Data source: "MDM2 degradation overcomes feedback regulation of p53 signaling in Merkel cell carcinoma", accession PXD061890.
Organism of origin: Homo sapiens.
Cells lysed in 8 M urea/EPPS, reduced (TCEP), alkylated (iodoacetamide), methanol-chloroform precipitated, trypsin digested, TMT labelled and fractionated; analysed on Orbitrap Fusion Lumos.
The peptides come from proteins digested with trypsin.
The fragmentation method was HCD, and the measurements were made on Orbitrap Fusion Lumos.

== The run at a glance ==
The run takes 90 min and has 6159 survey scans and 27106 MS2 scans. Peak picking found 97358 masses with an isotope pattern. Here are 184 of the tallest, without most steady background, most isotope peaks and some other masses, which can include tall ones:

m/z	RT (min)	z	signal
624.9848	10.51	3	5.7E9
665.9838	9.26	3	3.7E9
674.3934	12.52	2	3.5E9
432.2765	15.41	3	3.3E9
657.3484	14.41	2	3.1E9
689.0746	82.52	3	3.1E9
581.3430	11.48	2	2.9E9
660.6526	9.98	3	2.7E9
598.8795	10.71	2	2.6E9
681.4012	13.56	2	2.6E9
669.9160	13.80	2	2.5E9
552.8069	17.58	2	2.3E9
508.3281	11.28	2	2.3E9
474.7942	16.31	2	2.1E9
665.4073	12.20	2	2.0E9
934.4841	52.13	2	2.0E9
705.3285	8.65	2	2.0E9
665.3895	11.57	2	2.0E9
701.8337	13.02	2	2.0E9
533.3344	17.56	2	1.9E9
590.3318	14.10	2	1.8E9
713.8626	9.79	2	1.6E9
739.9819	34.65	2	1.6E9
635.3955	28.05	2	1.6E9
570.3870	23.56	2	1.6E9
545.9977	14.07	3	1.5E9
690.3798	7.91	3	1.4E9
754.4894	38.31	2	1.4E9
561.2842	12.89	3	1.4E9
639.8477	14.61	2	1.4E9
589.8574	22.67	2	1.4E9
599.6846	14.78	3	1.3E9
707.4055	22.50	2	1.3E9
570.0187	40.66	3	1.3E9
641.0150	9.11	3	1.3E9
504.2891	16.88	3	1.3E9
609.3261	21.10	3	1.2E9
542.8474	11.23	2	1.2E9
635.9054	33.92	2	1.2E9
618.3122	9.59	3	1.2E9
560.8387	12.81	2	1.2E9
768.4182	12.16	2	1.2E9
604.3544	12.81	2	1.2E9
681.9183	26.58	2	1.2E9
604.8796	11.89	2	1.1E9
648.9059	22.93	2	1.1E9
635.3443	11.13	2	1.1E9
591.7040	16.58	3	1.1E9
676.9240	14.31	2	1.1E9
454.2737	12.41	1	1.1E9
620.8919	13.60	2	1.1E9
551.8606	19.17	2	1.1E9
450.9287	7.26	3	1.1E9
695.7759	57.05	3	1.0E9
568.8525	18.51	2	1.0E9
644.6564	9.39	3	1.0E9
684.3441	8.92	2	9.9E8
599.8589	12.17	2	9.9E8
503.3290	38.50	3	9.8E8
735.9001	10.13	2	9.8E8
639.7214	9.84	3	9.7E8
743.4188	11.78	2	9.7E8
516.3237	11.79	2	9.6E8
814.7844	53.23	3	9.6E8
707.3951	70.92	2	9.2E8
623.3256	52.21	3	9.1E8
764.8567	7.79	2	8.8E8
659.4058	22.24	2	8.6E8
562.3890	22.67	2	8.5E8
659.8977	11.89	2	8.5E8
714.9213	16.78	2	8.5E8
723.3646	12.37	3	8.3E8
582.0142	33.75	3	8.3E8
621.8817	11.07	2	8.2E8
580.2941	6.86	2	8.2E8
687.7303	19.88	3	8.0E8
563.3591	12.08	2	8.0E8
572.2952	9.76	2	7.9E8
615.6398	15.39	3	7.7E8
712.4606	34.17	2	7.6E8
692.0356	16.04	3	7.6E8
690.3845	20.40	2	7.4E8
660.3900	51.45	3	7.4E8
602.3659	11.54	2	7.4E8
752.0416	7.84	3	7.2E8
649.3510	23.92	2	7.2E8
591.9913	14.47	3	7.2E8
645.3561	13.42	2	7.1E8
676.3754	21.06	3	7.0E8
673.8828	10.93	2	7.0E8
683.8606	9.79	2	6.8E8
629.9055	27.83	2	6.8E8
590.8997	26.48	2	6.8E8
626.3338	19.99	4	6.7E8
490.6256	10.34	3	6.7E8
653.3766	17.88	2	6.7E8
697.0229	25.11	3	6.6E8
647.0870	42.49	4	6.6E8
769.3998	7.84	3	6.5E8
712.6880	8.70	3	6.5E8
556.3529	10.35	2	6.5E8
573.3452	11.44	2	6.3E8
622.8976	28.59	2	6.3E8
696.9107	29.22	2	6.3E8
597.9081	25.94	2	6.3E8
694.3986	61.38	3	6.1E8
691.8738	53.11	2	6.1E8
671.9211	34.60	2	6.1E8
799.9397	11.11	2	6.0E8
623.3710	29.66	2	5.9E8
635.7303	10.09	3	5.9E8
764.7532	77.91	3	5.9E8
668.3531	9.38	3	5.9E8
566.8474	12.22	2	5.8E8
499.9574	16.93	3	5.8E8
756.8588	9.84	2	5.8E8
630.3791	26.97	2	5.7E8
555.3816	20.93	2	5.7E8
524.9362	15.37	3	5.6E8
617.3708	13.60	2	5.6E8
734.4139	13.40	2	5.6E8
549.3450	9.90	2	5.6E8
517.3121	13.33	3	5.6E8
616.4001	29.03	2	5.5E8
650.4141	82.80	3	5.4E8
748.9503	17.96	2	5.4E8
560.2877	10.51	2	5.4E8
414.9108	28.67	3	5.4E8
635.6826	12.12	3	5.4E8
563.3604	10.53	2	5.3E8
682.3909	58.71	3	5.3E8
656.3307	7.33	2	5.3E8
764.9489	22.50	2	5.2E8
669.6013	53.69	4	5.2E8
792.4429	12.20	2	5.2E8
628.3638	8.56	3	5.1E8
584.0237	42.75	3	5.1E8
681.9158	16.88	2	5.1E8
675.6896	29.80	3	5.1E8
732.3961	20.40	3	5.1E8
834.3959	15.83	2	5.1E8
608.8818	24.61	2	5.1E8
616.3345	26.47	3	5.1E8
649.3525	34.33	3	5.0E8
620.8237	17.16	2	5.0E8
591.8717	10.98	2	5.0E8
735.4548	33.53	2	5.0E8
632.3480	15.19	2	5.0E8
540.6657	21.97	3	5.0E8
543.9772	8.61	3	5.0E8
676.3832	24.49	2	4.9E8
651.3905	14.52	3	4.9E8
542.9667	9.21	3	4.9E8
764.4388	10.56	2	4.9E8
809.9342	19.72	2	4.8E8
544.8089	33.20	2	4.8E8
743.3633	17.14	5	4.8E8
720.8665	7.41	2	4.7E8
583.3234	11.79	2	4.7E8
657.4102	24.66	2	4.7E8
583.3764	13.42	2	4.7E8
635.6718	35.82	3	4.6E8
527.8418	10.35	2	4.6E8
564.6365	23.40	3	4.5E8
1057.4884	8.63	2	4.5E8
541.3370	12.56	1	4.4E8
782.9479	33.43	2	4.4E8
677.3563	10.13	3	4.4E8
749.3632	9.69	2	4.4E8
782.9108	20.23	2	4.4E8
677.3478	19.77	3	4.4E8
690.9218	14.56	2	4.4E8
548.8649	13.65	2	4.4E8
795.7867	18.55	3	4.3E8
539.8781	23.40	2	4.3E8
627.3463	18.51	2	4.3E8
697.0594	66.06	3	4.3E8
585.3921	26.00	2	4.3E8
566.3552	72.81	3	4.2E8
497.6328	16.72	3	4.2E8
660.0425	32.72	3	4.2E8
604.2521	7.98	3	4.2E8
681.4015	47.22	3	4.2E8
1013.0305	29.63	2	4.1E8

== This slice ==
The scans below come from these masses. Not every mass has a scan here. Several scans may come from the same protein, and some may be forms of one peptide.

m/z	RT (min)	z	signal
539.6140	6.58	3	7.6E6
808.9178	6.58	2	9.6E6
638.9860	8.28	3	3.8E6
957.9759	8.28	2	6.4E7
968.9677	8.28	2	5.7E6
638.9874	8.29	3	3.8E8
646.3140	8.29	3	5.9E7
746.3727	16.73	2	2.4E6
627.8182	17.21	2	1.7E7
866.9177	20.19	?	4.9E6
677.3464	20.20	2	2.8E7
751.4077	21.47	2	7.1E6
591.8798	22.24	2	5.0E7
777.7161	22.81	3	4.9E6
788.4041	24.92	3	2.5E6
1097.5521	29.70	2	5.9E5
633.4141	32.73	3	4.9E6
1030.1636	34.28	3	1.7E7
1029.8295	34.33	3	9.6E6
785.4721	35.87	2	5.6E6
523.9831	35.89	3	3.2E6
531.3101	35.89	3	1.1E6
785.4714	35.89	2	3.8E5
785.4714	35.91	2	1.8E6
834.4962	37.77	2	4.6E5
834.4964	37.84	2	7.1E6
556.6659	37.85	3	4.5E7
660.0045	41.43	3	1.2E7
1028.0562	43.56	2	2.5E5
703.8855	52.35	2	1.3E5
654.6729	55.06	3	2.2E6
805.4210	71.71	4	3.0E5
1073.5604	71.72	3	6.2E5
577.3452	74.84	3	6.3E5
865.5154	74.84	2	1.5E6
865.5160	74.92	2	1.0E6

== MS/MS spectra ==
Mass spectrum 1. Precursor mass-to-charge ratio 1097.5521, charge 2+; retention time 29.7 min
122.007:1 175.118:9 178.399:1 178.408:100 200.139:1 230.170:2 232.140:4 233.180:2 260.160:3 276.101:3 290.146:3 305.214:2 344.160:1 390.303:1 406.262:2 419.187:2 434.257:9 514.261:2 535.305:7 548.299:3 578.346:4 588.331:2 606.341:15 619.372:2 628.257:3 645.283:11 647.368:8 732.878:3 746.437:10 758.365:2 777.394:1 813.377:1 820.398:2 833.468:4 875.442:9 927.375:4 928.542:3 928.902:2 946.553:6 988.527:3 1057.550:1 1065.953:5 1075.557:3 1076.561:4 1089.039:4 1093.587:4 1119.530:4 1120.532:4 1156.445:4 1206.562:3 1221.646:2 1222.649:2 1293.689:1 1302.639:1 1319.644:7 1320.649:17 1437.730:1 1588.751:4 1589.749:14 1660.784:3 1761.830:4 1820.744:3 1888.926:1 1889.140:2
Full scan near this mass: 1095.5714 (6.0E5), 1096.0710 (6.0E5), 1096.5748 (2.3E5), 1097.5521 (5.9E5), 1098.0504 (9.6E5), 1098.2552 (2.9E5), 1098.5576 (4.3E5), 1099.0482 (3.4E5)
Possible peptides:
1. [TMTpro]-ETAPGDISPYTIPEEDR (probable)
Marked peaks:
175.118	y(1)
290.146	y(2)
305.214	intact tag
406.262	a(1)
419.187	y(3)
434.257	b(1)
535.305	b(2)
578.346	a(3)
588.331	b(3)-18
606.341	b(3)
628.257	y(5)-17
645.283	y(5)
758.365	y(6)
875.442	b(6)
988.527	b(7)
1057.550	b(8)-18
1075.557	b(8)
1076.561	b(8)+i
1089.039	p-17(2+)
1119.530	y(9)
1120.532	y(9)+i
1206.562	y(10)
1319.644	y(11)
1588.751	y(14)

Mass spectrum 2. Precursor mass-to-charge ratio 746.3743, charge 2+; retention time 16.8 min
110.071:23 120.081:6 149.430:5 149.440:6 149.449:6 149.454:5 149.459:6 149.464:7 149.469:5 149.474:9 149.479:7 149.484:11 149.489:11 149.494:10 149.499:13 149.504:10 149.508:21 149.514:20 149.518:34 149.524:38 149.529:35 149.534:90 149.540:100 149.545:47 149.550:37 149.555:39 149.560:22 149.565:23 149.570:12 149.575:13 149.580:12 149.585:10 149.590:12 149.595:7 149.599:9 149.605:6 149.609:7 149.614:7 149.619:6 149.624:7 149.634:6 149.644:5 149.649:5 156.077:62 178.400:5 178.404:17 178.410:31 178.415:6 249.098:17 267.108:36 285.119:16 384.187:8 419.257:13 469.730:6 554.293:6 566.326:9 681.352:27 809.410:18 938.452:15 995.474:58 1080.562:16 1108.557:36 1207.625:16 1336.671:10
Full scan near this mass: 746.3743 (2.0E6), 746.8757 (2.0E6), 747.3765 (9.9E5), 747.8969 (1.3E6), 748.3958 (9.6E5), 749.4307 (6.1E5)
Possible peptides:
1. [TMTpro]-NFDQEGLVEH (secure)
Marked peaks:
110.071	immonium H
120.081	immonium F
156.077	y(1)
267.108	y(2)-18
285.119	y(2)
384.187	y(3)
419.257	b(1)
554.293	y(5)
566.326	b(2)
681.352	b(3)
809.410	b(4)
938.452	b(5)
995.474	b(6)
1080.562	a(7)
1108.557	b(7)
1207.625	b(8)
1336.671	b(9)

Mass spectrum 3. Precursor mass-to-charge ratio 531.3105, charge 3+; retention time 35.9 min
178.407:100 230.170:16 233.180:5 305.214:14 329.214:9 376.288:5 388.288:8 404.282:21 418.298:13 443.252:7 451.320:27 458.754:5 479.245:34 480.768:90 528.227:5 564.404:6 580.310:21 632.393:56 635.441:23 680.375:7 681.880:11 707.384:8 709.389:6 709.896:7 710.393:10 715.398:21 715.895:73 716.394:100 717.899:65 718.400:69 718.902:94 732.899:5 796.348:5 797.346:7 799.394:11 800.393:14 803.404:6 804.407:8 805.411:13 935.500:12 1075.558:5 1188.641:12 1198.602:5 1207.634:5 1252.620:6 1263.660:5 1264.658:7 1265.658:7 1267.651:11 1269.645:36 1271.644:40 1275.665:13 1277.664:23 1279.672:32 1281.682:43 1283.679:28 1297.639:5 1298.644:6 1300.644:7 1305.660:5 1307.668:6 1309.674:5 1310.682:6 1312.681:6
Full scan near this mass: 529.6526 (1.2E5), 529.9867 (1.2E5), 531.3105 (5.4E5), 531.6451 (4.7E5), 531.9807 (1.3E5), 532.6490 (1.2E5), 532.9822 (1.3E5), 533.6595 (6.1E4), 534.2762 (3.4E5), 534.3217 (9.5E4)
Possible peptides:
1. [TMTpro]-VLDTSDALK[TMTpro] with a sodium ion in place of a proton (+21.982 Da) (unlocalised) (probable)
Marked peaks:
305.214	intact tag
376.288	a(1)
404.282	b(1)
451.320	y(1)
480.768	y(6)(2+)
564.404	y(2)
632.393	b(3)
635.441	y(3)
1075.558	y(7)
1188.641	y(8)

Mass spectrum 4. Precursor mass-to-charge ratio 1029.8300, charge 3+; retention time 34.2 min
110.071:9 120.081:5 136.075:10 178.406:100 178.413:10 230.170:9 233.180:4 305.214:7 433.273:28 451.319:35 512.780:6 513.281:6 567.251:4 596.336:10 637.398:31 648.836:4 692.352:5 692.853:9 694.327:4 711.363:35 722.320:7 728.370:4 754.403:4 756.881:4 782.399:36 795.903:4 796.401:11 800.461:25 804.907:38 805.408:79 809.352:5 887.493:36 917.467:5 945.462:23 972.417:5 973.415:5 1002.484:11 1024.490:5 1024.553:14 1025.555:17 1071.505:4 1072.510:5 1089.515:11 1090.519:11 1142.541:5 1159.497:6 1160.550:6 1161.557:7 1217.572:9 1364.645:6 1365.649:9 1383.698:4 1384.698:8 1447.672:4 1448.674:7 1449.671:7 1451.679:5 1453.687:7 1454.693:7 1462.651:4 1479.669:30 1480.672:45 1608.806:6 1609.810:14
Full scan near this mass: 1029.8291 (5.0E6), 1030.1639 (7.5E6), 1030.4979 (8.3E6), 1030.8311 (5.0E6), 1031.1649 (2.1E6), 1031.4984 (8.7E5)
Possible peptides:
1. [TMTpro]-QYDAYGSAGFDPGASGSQHSYWK[TMTpro] (secure)
Marked peaks:
110.071	immonium H
120.081	immonium F
136.075	immonium Y
305.214	intact tag
433.273	b(1)
451.319	y(1)
512.780	y(5)(2+)
513.281	y(5)(2+)+i
596.336	b(2)
637.398	y(2)
648.836	y(8)(2+)
692.352	y(9)(2+)
711.363	b(3)
754.403	a(4)
782.399	b(4)
795.903	y(12)-18(2+)
796.401	y(12)-17(2+)
800.461	y(3)
804.907	y(12)(2+)
887.493	y(4)
917.467	a(5)
945.462	b(5)
1002.484	b(6)
1024.553	y(5)
1025.555	y(5)+i
1071.505	b(7)-18
1072.510	b(7)-18+i
1089.515	b(7)
1090.519	b(7)+i
1142.541	b(8)-18
1160.550	b(8)
1161.557	b(8)+i
1217.572	b(9)
1364.645	b(10)
1365.649	b(10)+i
1383.698	y(9)
1451.679	a(11)
1462.651	b(11)-17
1479.669	b(11)
1480.672	b(11)+i
1608.806	y(12)

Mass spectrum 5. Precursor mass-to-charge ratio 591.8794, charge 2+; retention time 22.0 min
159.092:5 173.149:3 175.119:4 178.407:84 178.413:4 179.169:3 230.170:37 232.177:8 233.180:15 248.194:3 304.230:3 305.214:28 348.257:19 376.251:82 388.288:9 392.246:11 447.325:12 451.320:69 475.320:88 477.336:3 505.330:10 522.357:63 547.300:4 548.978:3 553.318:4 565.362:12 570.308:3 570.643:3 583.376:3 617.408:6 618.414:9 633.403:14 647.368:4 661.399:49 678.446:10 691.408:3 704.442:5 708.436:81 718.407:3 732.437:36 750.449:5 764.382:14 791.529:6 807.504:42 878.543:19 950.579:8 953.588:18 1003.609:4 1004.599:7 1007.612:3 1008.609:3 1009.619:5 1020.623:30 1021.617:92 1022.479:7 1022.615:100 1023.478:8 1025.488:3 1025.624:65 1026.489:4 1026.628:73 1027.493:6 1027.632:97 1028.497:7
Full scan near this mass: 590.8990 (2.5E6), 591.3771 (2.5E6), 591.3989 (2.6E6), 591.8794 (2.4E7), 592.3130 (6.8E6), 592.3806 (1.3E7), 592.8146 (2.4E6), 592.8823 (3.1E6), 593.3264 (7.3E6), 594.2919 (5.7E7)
Possible peptides:
1. [TMTpro]-SLIPPVPR (probable)
Marked peaks:
175.119	y(1)
305.214	intact tag
392.246	b(1)
477.336	a(2)
505.330	b(2)
618.414	b(3)
661.399	y(6)-17

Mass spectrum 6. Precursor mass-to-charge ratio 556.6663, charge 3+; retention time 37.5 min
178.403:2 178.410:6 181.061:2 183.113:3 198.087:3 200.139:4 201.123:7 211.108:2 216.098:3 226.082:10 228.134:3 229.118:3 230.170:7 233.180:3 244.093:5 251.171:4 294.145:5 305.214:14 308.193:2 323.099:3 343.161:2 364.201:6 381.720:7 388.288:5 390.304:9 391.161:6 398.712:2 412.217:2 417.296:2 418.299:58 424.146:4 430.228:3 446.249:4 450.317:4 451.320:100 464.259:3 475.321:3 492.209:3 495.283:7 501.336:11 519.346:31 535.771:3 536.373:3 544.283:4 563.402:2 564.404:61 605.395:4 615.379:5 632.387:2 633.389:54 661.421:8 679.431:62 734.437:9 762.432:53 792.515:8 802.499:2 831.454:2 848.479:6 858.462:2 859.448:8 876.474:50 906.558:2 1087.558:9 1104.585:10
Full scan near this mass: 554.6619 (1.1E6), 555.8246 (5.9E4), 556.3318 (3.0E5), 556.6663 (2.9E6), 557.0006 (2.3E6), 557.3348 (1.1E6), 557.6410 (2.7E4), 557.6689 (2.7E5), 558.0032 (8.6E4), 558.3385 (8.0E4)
Possible peptides:
1. [TMTpro]-LTNENLDLK[TMTpro] (secure)
Marked peaks:
198.087	internal TN-18
200.139	internal NL-28
201.123	internal LD-28
216.098	internal TN
226.082	internal NE-18
228.134	internal NL
229.118	internal LD
244.093	internal NE
305.214	intact tag
343.161	internal NLD
390.304	a(1)
418.299	b(1)
451.320	y(1)
501.336	b(2)-18
519.346	b(2)
564.404	y(2)
605.395	a(3)
615.379	b(3)-18
633.389	b(3)
661.421	y(3)-18
679.431	y(3)
734.437	a(4)
762.432	b(4)
792.515	y(4)
848.479	a(5)
858.462	b(5)-18
859.448	b(5)-17
876.474	b(5)
906.558	y(5)
1087.558	b(7)-17
1104.585	b(7)

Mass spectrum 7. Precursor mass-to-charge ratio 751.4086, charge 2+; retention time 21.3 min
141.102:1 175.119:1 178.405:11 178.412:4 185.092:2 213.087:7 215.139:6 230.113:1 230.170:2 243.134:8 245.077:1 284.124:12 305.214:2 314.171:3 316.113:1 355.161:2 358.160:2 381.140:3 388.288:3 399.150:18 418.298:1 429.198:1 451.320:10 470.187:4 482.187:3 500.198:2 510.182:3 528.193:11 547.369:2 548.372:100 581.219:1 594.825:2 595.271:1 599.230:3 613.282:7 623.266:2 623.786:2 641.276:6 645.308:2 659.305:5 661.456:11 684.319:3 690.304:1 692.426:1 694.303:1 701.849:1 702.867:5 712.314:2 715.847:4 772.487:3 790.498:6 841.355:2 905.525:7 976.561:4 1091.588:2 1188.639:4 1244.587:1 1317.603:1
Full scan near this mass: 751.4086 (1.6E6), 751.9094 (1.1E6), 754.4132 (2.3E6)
Possible peptides:
1. LEAPDADELPK[TMTpro] (secure)
Marked peaks:
185.092	internal PD-28
213.087	internal PD
215.139	a(2)
243.134	b(2)
245.077	internal DE
284.124	internal APD
305.214	intact tag
314.171	b(3)
316.113	internal ADE
355.161	internal APDA
358.160	internal DEL
399.150	internal PDAD
429.198	internal ADEL
451.320	y(1)
528.193	internal PDADE
548.372	y(2)
594.825	y(8)(2+)
641.276	internal PDADEL
661.456	y(3)
684.319	a(7)
694.303	b(7)-18
712.314	b(7)
772.487	y(4)-18
790.498	y(4)
841.355	b(8)
905.525	y(5)
976.561	y(6)
1091.588	y(7)
1188.639	y(8)

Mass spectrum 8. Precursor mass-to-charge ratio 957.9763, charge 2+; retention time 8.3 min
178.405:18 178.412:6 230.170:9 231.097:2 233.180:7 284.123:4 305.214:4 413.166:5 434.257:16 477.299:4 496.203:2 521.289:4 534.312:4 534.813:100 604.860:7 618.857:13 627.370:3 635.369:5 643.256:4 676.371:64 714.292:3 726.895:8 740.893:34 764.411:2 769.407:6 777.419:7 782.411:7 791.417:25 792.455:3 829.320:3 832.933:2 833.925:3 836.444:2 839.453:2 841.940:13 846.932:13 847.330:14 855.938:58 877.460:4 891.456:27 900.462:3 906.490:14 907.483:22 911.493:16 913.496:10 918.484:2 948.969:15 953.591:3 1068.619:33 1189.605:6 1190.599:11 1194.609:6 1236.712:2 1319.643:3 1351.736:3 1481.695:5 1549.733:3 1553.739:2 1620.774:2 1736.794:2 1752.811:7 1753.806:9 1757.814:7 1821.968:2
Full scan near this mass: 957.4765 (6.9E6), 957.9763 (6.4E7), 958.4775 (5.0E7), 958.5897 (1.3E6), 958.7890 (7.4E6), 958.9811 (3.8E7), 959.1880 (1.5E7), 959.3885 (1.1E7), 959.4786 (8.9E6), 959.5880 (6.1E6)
Possible peptides:
1. [TMTpro]-ESK[TMTpro]DPADETEAD (secure)
Marked peaks:
231.097	internal ET
284.123	internal DPA
305.214	intact tag
413.166	internal PADE
434.257	b(1)
521.289	b(2)
618.857	b(6)(2+)
635.369	internal SK[TMTpro]D
643.256	internal PADETE
676.371	b(7)(2+)
740.893	b(8)(2+)
782.411	b(9)-18(2+)
791.417	b(9)(2+)
829.320	y(8)-18
846.932	b(10)-18(2+)
847.330	y(8)
855.938	b(10)(2+)
891.456	b(11)(2+)
948.969	p-18(2+)
953.591	b(3)
1068.619	b(4)
1236.712	b(6)
1351.736	b(7)
1481.695	y(11)

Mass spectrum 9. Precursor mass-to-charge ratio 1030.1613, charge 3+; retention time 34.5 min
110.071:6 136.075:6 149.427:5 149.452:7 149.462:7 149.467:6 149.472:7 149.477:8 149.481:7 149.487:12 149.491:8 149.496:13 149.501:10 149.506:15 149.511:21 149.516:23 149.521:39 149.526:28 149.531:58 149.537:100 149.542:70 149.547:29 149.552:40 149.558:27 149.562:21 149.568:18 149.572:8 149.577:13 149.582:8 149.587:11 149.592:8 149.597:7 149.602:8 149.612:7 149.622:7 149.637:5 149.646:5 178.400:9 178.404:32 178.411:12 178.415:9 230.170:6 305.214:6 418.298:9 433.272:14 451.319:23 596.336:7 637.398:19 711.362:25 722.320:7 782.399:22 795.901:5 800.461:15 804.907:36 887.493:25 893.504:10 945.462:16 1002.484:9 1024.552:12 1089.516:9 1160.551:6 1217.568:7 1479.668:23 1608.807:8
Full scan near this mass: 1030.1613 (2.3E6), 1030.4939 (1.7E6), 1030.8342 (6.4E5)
Possible peptides:
1. [TMTpro]-QYDAYGSAGFDPGASGSQHSYWK[TMTpro] at M+1 (secure)
Marked peaks:
110.071	immonium H
136.075	immonium Y
305.214	intact tag
433.272	b(1)
451.319	y(1)
596.336	b(2)
637.398	y(2)
711.362	b(3)
782.399	b(4)
795.901	y(12)-18(2+)
800.461	y(3)
804.907	y(12)(2+)
887.493	y(4)
945.462	b(5)
1002.484	b(6)
1024.552	y(5)
1089.516	b(7)
1160.551	b(8)
1217.568	b(9)
1479.668	b(11)
1608.807	y(12)

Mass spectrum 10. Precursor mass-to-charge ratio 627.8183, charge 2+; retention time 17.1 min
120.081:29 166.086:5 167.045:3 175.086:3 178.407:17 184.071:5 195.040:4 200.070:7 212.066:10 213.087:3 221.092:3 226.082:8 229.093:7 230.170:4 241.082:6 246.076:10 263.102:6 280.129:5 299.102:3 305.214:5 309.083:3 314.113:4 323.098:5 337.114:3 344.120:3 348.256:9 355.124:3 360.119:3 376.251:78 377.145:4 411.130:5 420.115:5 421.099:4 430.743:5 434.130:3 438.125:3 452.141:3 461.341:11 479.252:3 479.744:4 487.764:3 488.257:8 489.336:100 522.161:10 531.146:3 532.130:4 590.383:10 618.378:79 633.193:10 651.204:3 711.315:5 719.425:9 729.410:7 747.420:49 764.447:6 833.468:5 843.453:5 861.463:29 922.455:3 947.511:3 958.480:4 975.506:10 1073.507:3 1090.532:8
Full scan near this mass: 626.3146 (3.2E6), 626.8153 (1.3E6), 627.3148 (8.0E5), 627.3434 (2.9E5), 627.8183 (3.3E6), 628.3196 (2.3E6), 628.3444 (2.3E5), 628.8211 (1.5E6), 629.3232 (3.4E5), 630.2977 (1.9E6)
Possible peptides:
1. [TMTpro]-AIEENNNF (favoured)
2. [TMTpro]-ALEENNNF (outside chance)
I/L variants: identical fragment masses.
Marked peaks for the first candidate:
120.081	immonium F
166.086	y(1)
229.093	internal NN
263.102	y(2)-17
280.129	y(2)
305.214	intact tag
348.256	a(1)
376.251	b(1)
377.145	y(3)-17
461.341	a(2)
489.336	b(2)
590.383	a(3)
618.378	b(3)
719.425	a(4)
729.410	b(4)-18
747.420	b(4)
833.468	a(5)
843.453	b(5)-18
861.463	b(5)
947.511	a(6)
958.480	b(6)-17
975.506	b(6)

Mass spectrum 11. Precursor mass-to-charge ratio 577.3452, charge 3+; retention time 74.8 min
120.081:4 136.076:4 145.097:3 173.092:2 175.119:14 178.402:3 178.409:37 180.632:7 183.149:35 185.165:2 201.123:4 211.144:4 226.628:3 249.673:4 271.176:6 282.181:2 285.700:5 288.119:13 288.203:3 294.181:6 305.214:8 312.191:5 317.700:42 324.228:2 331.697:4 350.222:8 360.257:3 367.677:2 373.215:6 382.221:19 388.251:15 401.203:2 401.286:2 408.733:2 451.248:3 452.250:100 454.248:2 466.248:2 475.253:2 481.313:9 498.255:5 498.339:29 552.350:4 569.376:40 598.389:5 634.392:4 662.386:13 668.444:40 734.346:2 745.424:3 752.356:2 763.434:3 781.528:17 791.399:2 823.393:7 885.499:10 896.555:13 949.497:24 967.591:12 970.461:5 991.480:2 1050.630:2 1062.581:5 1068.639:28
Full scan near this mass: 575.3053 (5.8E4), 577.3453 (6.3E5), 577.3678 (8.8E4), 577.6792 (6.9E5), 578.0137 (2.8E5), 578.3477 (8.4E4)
Possible peptides:
1. [TMTpro]-M[Oxidation]PITADLVAPILR (secure)
Marked peaks:
145.097	internal TA-28
173.092	internal TA
175.119	y(1)
183.149	internal PI-28
211.144	internal PI
249.673	y(4)(2+)
271.176	y(2)-17
282.181	internal API
288.119	internal TAD
288.203	y(2)
294.181	internal PIT-18
305.214	intact tag
312.191	internal PIT
324.228	internal PIL
401.203	internal ITAD
401.286	y(3)
452.250	b(1)
481.313	y(4)-17
498.255	internal PITAD
498.339	y(4)
552.350	y(5)-17
569.376	y(5)
598.389	b(3)-64
634.392	a(3)
662.386	b(3)
668.444	y(6)
745.424	b(4)-18
763.434	b(4)
781.528	y(7)
885.499	b(6)-64
896.555	y(8)
949.497	b(6)
967.591	y(9)
1050.630	y(10)-18
1062.581	b(7)
1068.639	y(10)

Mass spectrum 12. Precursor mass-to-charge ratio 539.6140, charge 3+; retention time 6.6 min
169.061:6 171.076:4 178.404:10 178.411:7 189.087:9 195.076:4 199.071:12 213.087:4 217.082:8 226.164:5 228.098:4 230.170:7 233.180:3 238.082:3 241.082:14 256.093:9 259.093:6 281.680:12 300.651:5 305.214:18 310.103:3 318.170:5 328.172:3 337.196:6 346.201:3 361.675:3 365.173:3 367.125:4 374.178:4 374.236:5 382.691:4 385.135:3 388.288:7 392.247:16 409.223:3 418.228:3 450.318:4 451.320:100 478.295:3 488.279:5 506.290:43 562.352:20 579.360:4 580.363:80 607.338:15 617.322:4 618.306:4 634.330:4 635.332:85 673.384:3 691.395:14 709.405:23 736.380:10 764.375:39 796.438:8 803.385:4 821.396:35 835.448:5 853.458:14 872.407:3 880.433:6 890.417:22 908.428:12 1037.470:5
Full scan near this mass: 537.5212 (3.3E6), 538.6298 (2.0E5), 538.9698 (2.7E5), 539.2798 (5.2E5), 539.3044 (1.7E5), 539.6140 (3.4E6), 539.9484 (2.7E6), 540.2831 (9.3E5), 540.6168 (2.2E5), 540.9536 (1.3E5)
Possible peptides:
1. [TMTpro]-SNEEGSEEK[TMTpro] (secure)
Marked peaks:
189.087	internal SE-28
199.071	internal SE-18
217.082	internal SE
226.164	y(1)(2+)
241.082	internal EE-18
259.093	internal EE
281.680	y(2)-18(2+)
305.214	intact tag
328.172	y(6)(3+)
346.201	y(3)-18(2+)
392.247	b(1)
418.228	y(5)-18(2+)
451.320	y(1)
478.295	a(2)
488.279	b(2)-18
506.290	b(2)
562.352	y(2)-18
580.363	y(2)
607.338	a(3)
617.322	b(3)-18
618.306	b(3)-17
635.332	b(3)
691.395	y(3)-18
709.405	y(3)
736.380	a(4)
764.375	b(4)
796.438	y(4)
803.385	b(5)-18
821.396	b(5)
835.448	y(5)-18
853.458	y(5)
880.433	a(6)
890.417	b(6)-18
908.428	b(6)
1037.470	b(7)

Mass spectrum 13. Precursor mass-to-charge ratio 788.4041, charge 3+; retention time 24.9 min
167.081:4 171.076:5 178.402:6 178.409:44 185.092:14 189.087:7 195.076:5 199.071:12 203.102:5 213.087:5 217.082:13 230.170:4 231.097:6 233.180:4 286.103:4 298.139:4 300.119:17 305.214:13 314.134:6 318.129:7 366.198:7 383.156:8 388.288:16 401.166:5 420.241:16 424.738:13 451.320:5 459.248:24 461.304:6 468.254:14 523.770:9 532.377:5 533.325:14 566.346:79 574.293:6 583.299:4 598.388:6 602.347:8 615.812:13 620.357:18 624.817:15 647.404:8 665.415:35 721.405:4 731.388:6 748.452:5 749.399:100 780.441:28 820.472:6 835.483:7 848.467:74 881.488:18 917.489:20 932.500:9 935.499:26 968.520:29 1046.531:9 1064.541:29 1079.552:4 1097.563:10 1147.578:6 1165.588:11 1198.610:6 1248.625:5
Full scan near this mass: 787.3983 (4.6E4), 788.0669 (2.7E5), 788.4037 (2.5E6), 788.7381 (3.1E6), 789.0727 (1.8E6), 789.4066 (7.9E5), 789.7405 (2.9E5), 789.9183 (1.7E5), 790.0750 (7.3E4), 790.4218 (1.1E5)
Possible peptides:
1. [TMTpro]-DLSEVSETTESTDVK[TMTpro]D (secure)
Marked peaks:
171.076	internal ST-18
185.092	internal TT-18
189.087	internal ST
199.071	internal SE-18
203.102	internal TT
213.087	internal ET-18
217.082	internal SE
231.097	internal ET
300.119	internal SET-18
305.214	intact tag
318.129	internal SET
420.241	b(1)
532.377	internal VK[TMTpro]
533.325	b(2)
566.346	y(2)
602.347	b(3)-18
620.357	b(3)
647.404	y(3)-18
665.415	y(3)
721.405	a(4)
731.388	b(4)-18
748.452	internal TDVK[TMTpro]
749.399	b(4)
780.441	y(4)
820.472	a(5)
848.467	b(5)
881.488	y(5)
917.489	b(6)-18
935.499	b(6)
968.520	y(6)
1046.531	b(7)-18
1064.541	b(7)
1079.552	y(7)-18
1097.563	y(7)
1147.578	b(8)-18
1165.588	b(8)
1198.610	y(8)
1248.625	b(9)-18

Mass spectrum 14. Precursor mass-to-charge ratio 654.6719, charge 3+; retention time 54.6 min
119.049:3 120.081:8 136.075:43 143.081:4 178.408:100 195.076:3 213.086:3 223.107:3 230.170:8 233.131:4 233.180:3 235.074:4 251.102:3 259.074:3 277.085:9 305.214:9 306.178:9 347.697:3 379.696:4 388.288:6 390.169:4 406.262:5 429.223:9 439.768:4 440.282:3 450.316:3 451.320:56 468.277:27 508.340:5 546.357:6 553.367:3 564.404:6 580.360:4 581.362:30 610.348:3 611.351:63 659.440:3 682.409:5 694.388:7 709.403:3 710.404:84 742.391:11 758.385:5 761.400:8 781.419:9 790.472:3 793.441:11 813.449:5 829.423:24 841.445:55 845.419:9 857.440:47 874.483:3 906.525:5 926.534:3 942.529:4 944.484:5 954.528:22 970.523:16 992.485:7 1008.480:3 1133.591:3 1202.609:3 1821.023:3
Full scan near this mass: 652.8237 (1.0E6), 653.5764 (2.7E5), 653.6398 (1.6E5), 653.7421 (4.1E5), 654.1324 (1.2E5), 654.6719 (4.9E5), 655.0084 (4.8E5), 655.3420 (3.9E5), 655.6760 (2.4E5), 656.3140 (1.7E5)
Possible peptides:
1. [TMTpro]-YLEM[Oxidation]IYSMC[Carbamidomethyl]K[TMTpro] (secure)
Marked peaks:
136.075	immonium Y
223.107	internal YS-28
251.102	internal YS
259.074	internal EM[Oxidation]-18
277.085	internal EM[Oxidation]
305.214	intact tag
306.178	y(2)(2+)
390.169	internal LEM[Oxidation]
440.282	a(1)
451.320	y(1)
468.277	b(1)
553.367	a(2)
581.362	b(2)
611.351	y(2)
682.409	a(3)
710.404	b(3)
742.391	y(3)
793.441	b(4)-64
829.423	y(4)
857.440	b(4)
906.525	b(5)-64
942.529	a(5)
970.523	b(5)
992.485	y(5)
1133.591	b(6)
1202.609	b(7)-18

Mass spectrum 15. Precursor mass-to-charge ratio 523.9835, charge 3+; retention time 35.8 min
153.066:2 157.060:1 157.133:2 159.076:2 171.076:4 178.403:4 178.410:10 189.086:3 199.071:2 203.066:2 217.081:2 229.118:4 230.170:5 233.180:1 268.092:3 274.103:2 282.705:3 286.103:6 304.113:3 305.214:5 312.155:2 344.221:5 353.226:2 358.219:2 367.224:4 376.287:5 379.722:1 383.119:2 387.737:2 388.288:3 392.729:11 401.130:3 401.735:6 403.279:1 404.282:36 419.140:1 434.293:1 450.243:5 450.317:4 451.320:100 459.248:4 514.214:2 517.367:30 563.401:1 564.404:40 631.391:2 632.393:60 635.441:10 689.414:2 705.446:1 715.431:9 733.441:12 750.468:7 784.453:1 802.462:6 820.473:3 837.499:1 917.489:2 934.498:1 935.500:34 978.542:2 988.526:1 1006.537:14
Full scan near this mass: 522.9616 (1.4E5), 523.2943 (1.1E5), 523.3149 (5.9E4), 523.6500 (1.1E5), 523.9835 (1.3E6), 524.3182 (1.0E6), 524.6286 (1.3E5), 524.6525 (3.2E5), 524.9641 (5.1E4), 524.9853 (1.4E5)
Relative to scan 3, this peptide measures about 21.98 Da lighter. Recurring here: scan 3's b(1), b(3), y(1), y(2) and y(3).
Possible peptides:
1. [TMTpro]-VLDTSDALK[TMTpro] (secure)
Marked peaks:
171.076	internal TS-18
189.086	internal TS
199.071	internal DT-18
203.066	internal SD
217.081	internal DT
229.118	internal LD
274.103	internal SDA
282.705	y(2)(2+)
286.103	internal DTS-18
304.113	internal DTS
305.214	intact tag
367.224	y(4)-17(2+)
376.287	a(1)
404.282	b(1)
419.140	internal DTSD
434.293	y(1)-17
451.320	y(1)
517.367	b(2)
564.404	y(2)
632.393	b(3)
635.441	y(3)
705.446	a(4)
715.431	b(4)-18
733.441	b(4)
750.468	y(4)
802.462	b(5)-18
820.473	b(5)
837.499	y(5)
917.489	b(6)-18
935.500	b(6)
978.542	a(7)
988.526	b(7)-18
1006.537	b(7)

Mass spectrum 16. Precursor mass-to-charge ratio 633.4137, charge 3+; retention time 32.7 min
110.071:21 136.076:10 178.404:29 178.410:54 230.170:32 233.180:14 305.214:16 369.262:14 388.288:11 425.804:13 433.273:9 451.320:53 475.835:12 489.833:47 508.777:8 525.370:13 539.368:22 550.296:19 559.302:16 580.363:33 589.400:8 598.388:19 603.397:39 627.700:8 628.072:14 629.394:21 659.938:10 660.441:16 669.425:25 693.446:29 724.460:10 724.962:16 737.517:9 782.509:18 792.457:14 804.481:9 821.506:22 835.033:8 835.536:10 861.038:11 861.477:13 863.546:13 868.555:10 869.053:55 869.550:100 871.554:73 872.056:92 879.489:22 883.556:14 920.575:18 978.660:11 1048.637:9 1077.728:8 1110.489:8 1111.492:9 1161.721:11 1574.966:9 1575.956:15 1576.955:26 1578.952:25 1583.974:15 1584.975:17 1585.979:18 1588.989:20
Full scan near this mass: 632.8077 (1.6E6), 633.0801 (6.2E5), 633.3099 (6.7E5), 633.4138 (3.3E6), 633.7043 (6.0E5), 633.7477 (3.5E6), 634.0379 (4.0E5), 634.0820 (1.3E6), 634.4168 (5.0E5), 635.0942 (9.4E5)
Possible peptides:
1. [TMTpro]-K[TMTpro]LQVQLEK[TMTpro] (secure)
Marked peaks:
305.214	intact tag
369.262	b(1)(2+)
425.804	b(2)(2+)
451.320	y(1)
489.833	b(3)(2+)
539.368	b(4)(2+)
580.363	y(2)
603.397	b(5)(2+)
659.938	b(6)(2+)
660.441	b(6)(2+)+i
693.446	y(3)
724.460	b(7)(2+)
724.962	b(7)(2+)+i
737.517	b(1)
804.481	y(4)-17
821.506	y(4)
920.575	y(5)
978.660	b(3)
1048.637	y(6)
1077.728	b(4)
1161.721	y(7)

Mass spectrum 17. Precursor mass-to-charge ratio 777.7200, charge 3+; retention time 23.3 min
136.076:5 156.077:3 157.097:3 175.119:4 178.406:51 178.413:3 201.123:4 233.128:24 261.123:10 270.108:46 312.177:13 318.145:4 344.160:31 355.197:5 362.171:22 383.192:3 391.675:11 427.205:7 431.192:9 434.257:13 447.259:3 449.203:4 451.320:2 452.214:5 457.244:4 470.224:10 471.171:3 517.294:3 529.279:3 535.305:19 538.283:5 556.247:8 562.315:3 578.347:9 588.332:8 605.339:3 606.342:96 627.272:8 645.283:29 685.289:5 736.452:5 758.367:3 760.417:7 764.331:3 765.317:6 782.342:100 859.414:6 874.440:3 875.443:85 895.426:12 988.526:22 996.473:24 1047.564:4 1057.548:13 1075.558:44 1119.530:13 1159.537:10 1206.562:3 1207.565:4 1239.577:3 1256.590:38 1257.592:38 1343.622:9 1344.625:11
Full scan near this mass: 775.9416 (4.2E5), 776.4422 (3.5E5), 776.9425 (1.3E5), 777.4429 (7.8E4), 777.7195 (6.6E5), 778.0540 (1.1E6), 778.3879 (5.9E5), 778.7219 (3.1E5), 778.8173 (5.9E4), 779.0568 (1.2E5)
Compared with scan 1, this peptide measures about 137.05 Da heavier. The peaks in common include scan 1's b(1), b(2), b(3), b(6), b(7) and b(8). Shifted by that mass: scan 1's y(2) to 427.205 (y(3) here), y(3) to 556.247 (y(4) here), y(5) to 782.342 (y(6) here), y(6) to 895.426 (y(7) here), y(9) to 1256.590 (y(10) here).
Possible peptides:
1. [TMTpro]-ETAPGDISPYTIPEEDRH (secure)
Marked peaks:
136.076	immonium Y
156.077	y(1)
201.123	internal IS
233.128	internal PY-28
261.123	internal PY
270.108	internal PGD
312.177	y(2)
344.160	internal PYT-18
362.171	internal PYT
383.192	internal PGDI
391.675	y(6)(2+)
427.205	y(3)
434.257	b(1)
449.203	internal SPYT
470.224	internal PGDIS
471.171	internal PEED
517.294	b(2)-18
535.305	b(2)
556.247	y(4)
578.347	a(3)
588.332	b(3)-18
606.342	b(3)
627.272	internal PEEDR
685.289	y(5)
760.417	b(5)
764.331	y(6)-18
765.317	y(6)-17
782.342	y(6)
875.443	b(6)
895.426	y(7)
988.526	b(7)
996.473	y(8)
1047.564	a(8)
1057.548	b(8)-18
1075.558	b(8)
1159.537	y(9)
1256.590	y(10)
1257.592	y(10)+i
1343.622	y(11)
1344.625	y(11)+i

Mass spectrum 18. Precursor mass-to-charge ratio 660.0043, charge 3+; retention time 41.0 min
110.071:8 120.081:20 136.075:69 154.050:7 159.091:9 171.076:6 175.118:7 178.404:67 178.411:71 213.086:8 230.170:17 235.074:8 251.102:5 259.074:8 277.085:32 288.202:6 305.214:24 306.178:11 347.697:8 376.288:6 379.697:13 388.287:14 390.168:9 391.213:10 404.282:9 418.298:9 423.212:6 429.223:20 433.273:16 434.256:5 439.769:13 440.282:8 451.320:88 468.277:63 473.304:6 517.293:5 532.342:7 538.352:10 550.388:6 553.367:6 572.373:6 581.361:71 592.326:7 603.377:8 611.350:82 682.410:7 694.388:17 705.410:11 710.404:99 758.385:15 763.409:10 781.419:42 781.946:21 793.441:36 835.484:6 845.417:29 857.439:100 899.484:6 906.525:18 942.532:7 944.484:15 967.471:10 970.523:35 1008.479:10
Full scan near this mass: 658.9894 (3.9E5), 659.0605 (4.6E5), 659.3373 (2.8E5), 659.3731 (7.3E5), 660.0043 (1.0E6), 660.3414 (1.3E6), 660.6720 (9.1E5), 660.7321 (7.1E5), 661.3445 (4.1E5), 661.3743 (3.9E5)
Compared with scan 14, this peptide measures about 16.00 Da heavier. The peaks in common include scan 14's b(1), b(2), b(3), b(4), b(5), y(1), y(2) and y(2)(2+). Moved by the same mass: that scan's y(3) to 758.385, y(4) to 845.417, y(5) to 1008.479.
Possible peptides:
1. [TMTpro]-YLEM[Oxidation]IYSM[Oxidation]C[Carbamidomethyl]K[TMTpro] (secure)
Marked peaks:
136.075	immonium Y
235.074	internal SM[Oxidation]
251.102	internal YS
259.074	internal EM[Oxidation]-18
277.085	internal EM[Oxidation]
305.214	intact tag
306.178	y(2)(2+)
347.697	y(3)-64(2+)
379.697	y(3)(2+)
390.168	internal LEM[Oxidation]
391.213	y(4)-64(2+)
423.212	y(4)(2+)
440.282	a(1)
451.320	y(1)
468.277	b(1)
553.367	a(2)
581.361	b(2)
611.350	y(2)
682.410	a(3)
694.388	y(3)-64
710.404	b(3)
758.385	y(3)
781.419	y(4)-64
793.441	b(4)-64
845.417	y(4)
857.439	b(4)
906.525	b(5)-64
942.532	a(5)
944.484	y(5)-64
970.523	b(5)
1008.479	y(5)

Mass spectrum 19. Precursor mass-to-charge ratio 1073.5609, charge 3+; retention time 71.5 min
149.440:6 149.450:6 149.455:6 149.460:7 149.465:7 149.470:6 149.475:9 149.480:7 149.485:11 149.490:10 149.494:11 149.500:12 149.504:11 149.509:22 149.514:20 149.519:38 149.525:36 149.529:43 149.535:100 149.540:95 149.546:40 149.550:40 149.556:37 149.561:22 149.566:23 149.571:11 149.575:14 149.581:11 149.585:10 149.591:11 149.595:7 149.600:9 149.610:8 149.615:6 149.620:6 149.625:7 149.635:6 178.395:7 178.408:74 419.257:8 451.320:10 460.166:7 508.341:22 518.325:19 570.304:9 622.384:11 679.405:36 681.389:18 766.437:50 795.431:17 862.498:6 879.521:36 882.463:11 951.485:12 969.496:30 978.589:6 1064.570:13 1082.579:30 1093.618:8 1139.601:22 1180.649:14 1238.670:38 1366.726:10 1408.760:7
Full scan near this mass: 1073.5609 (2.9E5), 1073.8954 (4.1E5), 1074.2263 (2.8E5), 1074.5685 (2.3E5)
Possible peptides:
1. [TMTpro]-NVYNSSIGVQSDEIDLSDVLSGNGK[TMTpro] (secure)
Marked peaks:
419.257	b(1)
451.320	y(1)
460.166	internal QSDE
508.341	y(2)
518.325	b(2)
622.384	y(3)
679.405	y(4)
681.389	b(3)
766.437	y(5)
795.431	b(4)
862.498	y(6)-17
879.521	y(6)
882.463	b(5)
951.485	b(6)-18
969.496	b(6)
978.589	y(7)
1064.570	b(7)-18
1082.579	b(7)
1093.618	y(8)
1139.601	b(8)
1180.649	y(9)
1238.670	b(9)
1366.726	b(10)
1408.760	y(11)

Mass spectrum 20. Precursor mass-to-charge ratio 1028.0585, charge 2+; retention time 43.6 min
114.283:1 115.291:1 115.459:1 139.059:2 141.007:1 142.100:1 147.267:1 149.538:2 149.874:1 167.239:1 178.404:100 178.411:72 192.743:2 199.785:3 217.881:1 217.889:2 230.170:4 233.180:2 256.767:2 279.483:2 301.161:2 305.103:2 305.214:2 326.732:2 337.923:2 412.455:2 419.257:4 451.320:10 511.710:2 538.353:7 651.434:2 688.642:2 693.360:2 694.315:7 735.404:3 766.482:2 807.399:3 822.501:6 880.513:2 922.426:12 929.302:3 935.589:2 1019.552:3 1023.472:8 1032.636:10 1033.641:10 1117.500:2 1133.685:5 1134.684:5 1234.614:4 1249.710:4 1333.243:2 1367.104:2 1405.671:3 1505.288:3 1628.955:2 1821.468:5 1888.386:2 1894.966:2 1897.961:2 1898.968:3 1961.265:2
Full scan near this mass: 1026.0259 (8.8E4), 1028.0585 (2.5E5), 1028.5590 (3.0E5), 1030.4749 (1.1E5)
Possible peptides:
1. [TMTpro]-NC[Carbamidomethyl]DIDTPLGNLSK[TMTpro] (secure)
Marked peaks:
305.214	intact tag
419.257	b(1)
451.320	y(1)
538.353	y(2)
651.434	y(3)
694.315	b(3)
807.399	b(4)
822.501	y(5)
922.426	b(5)
935.589	y(6)
1023.472	b(6)
1032.636	y(7)
1033.641	y(7)+i
1133.685	y(8)
1134.684	y(8)+i

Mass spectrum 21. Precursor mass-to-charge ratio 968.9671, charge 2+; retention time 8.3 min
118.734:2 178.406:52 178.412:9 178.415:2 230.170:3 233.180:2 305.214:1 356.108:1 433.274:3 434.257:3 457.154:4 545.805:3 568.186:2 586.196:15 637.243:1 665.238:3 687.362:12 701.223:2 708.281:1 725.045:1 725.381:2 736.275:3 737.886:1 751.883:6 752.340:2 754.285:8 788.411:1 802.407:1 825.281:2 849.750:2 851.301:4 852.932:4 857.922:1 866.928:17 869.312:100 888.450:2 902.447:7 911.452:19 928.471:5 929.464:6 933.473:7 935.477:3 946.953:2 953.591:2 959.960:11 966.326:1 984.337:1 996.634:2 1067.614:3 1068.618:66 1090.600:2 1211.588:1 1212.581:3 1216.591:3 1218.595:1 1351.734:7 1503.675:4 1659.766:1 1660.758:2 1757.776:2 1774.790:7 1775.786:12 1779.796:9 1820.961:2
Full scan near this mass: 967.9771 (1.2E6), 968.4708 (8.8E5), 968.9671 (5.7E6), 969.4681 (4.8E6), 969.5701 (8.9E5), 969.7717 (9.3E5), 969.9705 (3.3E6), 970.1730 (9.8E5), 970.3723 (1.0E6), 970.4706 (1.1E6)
Against scan 8, this peptide measures about 21.98 Da heavier. Recurring here: that scan's b(1), b(3), b(4) and b(7). Shifted by that mass, divided by the ion's charge: that scan's b(10)(2+) to 866.928, b(11)(2+) to 902.447, y(8) to 869.312, y(11) to 1503.675.
Possible peptides:
1. [TMTpro]-ESK[TMTpro]DPADETEAD and a sodium ion in place of a proton (+21.982 Da), position not fixed by the fragments (probable)
Marked peaks:
305.214	intact tag
356.108	y(3)
434.257	b(1)
457.154	y(4)
568.186	y(5)-18
586.196	y(5)
665.238	internal PADETE[Cation:Na]
701.223	y(6)
752.340	y(11)(2+)
851.301	y(8)-18
857.922	b(10)-18(2+)
866.928	b(10)(2+)
869.312	y(8)
902.447	b(11)(2+)
953.591	b(3)
959.960	p-18(2+)
966.326	y(9)-18
984.337	y(9)
1068.618	b(4)
1351.734	b(7)
1503.675	y(11)

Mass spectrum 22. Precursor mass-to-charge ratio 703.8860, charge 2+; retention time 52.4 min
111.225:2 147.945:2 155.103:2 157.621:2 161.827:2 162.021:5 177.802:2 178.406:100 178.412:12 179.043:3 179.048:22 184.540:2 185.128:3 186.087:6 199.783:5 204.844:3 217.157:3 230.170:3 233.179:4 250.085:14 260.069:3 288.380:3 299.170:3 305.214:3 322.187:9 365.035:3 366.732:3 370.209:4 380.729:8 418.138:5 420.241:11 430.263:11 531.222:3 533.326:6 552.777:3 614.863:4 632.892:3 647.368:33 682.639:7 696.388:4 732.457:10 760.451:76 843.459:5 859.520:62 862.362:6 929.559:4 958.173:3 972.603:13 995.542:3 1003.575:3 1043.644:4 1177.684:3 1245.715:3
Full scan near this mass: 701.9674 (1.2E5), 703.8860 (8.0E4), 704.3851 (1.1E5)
Possible peptides:
1. [TMTpro]-DLGGIVLANAC[Carbamidomethyl] (secure)
Marked peaks:
179.048	y(1)
185.128	internal LA
186.087	internal AN
250.085	y(2)
299.170	internal LAN
305.214	intact tag
370.209	internal LANA
418.138	y(4)-17
420.241	b(1)
531.222	y(5)-17
533.326	b(2)
647.368	b(4)
732.457	a(5)
760.451	b(5)
859.520	b(6)
972.603	b(7)
1043.644	b(8)

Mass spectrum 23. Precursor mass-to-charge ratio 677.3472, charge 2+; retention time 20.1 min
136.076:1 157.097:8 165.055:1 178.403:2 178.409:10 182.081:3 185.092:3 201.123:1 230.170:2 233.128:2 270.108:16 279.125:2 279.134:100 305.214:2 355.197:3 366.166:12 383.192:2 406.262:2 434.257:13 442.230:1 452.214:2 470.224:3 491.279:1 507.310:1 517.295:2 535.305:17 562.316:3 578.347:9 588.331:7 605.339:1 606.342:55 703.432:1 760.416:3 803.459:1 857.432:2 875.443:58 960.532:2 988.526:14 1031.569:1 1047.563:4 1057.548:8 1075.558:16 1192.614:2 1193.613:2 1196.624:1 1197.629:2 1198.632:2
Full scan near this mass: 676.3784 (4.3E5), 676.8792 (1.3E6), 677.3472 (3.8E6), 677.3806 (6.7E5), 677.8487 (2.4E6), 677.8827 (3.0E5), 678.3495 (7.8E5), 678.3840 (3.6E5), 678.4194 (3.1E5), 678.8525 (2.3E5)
Against scan 1, the neutral mass is about 840.41 Da lighter. Shared peaks include scan 1's b(1), b(2), b(3), b(6), b(7) and b(8).
Possible peptides:
1. [TMTpro]-ETAPGDISPY (secure)
Marked peaks:
136.076	immonium Y
157.097	internal SP-28
182.081	y(1)
185.092	internal SP
201.123	internal IS
270.108	internal PGD
279.134	y(2)
305.214	intact tag
366.166	y(3)
383.192	internal PGDI
406.262	a(1)
434.257	b(1)
470.224	internal PGDIS
507.310	a(2)
517.295	b(2)-18
535.305	b(2)
578.347	a(3)
588.331	b(3)-18
606.342	b(3)
760.416	b(5)
857.432	b(6)-18
875.443	b(6)
960.532	a(7)
988.526	b(7)
1047.563	a(8)
1057.548	b(8)-18
1075.558	b(8)

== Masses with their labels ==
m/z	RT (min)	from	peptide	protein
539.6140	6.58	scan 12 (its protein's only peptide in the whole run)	[TMTpro]-SNEEGSEEK[TMTpro]	SFN (rests on one peptide)
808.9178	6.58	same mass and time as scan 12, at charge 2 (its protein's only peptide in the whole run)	[TMTpro]-SNEEGSEEK[TMTpro]	SFN (rests on one peptide)
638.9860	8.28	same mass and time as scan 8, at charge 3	[TMTpro]-ESK[TMTpro]DPADETEAD	STMN1
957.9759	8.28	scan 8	[TMTpro]-ESK[TMTpro]DPADETEAD	STMN1
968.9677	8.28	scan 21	[TMTpro]-ESK[TMTpro]DPADETEAD and a sodium ion in place of a proton (+21.982 Da), position not fixed by the fragments	STMN1
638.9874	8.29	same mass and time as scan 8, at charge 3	[TMTpro]-ESK[TMTpro]DPADETEAD	STMN1
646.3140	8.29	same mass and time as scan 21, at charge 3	[TMTpro]-ESK[TMTpro]DPADETEAD with a sodium ion in place of a proton (+21.982 Da) (unlocalised)	STMN1
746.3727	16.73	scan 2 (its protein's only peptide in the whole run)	[TMTpro]-NFDQEGLVEH	RNF114 (rests on one peptide)
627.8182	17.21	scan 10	[TMTpro]-AIEENNNF (I or L uncertain)	STMN1 (or a close relative)
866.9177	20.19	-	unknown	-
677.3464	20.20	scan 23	[TMTpro]-ETAPGDISPY	IPO7
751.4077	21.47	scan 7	LEAPDADELPK[TMTpro]	ACO2
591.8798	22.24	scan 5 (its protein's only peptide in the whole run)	[TMTpro]-SLIPPVPR	VXN (rests on one peptide)
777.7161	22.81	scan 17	[TMTpro]-ETAPGDISPYTIPEEDRH	IPO7
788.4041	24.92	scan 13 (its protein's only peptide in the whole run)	[TMTpro]-DLSEVSETTESTDVK[TMTpro]D	NAA10 (rests on one peptide)
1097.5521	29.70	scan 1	[TMTpro]-ETAPGDISPYTIPEEDR	IPO7
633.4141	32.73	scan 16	[TMTpro]-K[TMTpro]LQVQLEK[TMTpro]	MYO5B
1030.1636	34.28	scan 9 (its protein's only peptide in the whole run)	[TMTpro]-QYDAYGSAGFDPGASGSQHSYWK[TMTpro] at M+1	DNAJA3 (rests on one peptide)
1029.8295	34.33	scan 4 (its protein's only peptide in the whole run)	[TMTpro]-QYDAYGSAGFDPGASGSQHSYWK[TMTpro]	DNAJA3 (rests on one peptide)
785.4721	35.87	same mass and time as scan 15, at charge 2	[TMTpro]-VLDTSDALK[TMTpro]	BIRC6
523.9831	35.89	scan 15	[TMTpro]-VLDTSDALK[TMTpro]	BIRC6
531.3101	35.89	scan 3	[TMTpro]-VLDTSDALK[TMTpro], carrying a sodium ion in place of a proton (+21.982 Da) at an undetermined site	BIRC6
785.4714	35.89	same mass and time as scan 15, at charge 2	[TMTpro]-VLDTSDALK[TMTpro]	BIRC6
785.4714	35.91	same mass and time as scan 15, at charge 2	[TMTpro]-VLDTSDALK[TMTpro]	BIRC6
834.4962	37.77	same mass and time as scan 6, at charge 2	[TMTpro]-LTNENLDLK[TMTpro]	MYO5B
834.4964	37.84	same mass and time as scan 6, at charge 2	[TMTpro]-LTNENLDLK[TMTpro]	MYO5B
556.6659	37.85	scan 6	[TMTpro]-LTNENLDLK[TMTpro]	MYO5B
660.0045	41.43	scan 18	[TMTpro]-YLEM[Oxidation]IYSM[Oxidation]C[Carbamidomethyl]K[TMTpro]	IPO7
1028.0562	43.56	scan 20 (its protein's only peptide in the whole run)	[TMTpro]-NC[Carbamidomethyl]DIDTPLGNLSK[TMTpro]	DNA2 (rests on one peptide)
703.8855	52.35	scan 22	[TMTpro]-DLGGIVLANAC[Carbamidomethyl]	ACO2
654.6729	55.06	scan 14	[TMTpro]-YLEM[Oxidation]IYSMC[Carbamidomethyl]K[TMTpro]	IPO7
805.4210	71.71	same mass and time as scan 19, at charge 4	[TMTpro]-NVYNSSIGVQSDEIDLSDVLSGNGK[TMTpro]	BIRC6
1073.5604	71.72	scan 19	[TMTpro]-NVYNSSIGVQSDEIDLSDVLSGNGK[TMTpro]	BIRC6
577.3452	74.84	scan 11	[TMTpro]-M[Oxidation]PITADLVAPILR	BIRC6
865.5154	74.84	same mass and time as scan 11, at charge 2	[TMTpro]-M[Oxidation]PITADLVAPILR	BIRC6
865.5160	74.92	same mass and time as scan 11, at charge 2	[TMTpro]-M[Oxidation]PITADLVAPILR	BIRC6

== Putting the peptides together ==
- Scans 1, 14, 17, 18 and 23: 4 peptides of Importin-7 (IPO7, O95373). These scans cover residues 72-89 and 714-723 of its 1038 residues.
- Scans 3, 11, 15 and 19: 3 peptides of Dual E2 ubiquitin-conjugating enzyme/E3 ubiquitin-protein ligase BIRC6 (BIRC6, Q9NR09). These scans cover residues 1519-1543, 3088-3096 and 3676-3688 of its 4857 residues.
- Scans 6 and 16: 2 peptides of Unconventional myosin-Vb (MYO5B, Q9ULV0). These scans cover residues 1162-1169 and 1402-1410 of its 1848 residues.
- Scans 7 and 22: 2 peptides of Aconitate hydratase, mitochondrial (ACO2, Q99798). These scans cover residues 438-448 and 524-534 of its 780 residues.
- Scans 8, 10 and 21: 2 peptides of Stathmin (STMN1, P16949). These scans cover residues 86-93 and 138-149 of its 149 residues. 1 of the peptides could also come from a close relative.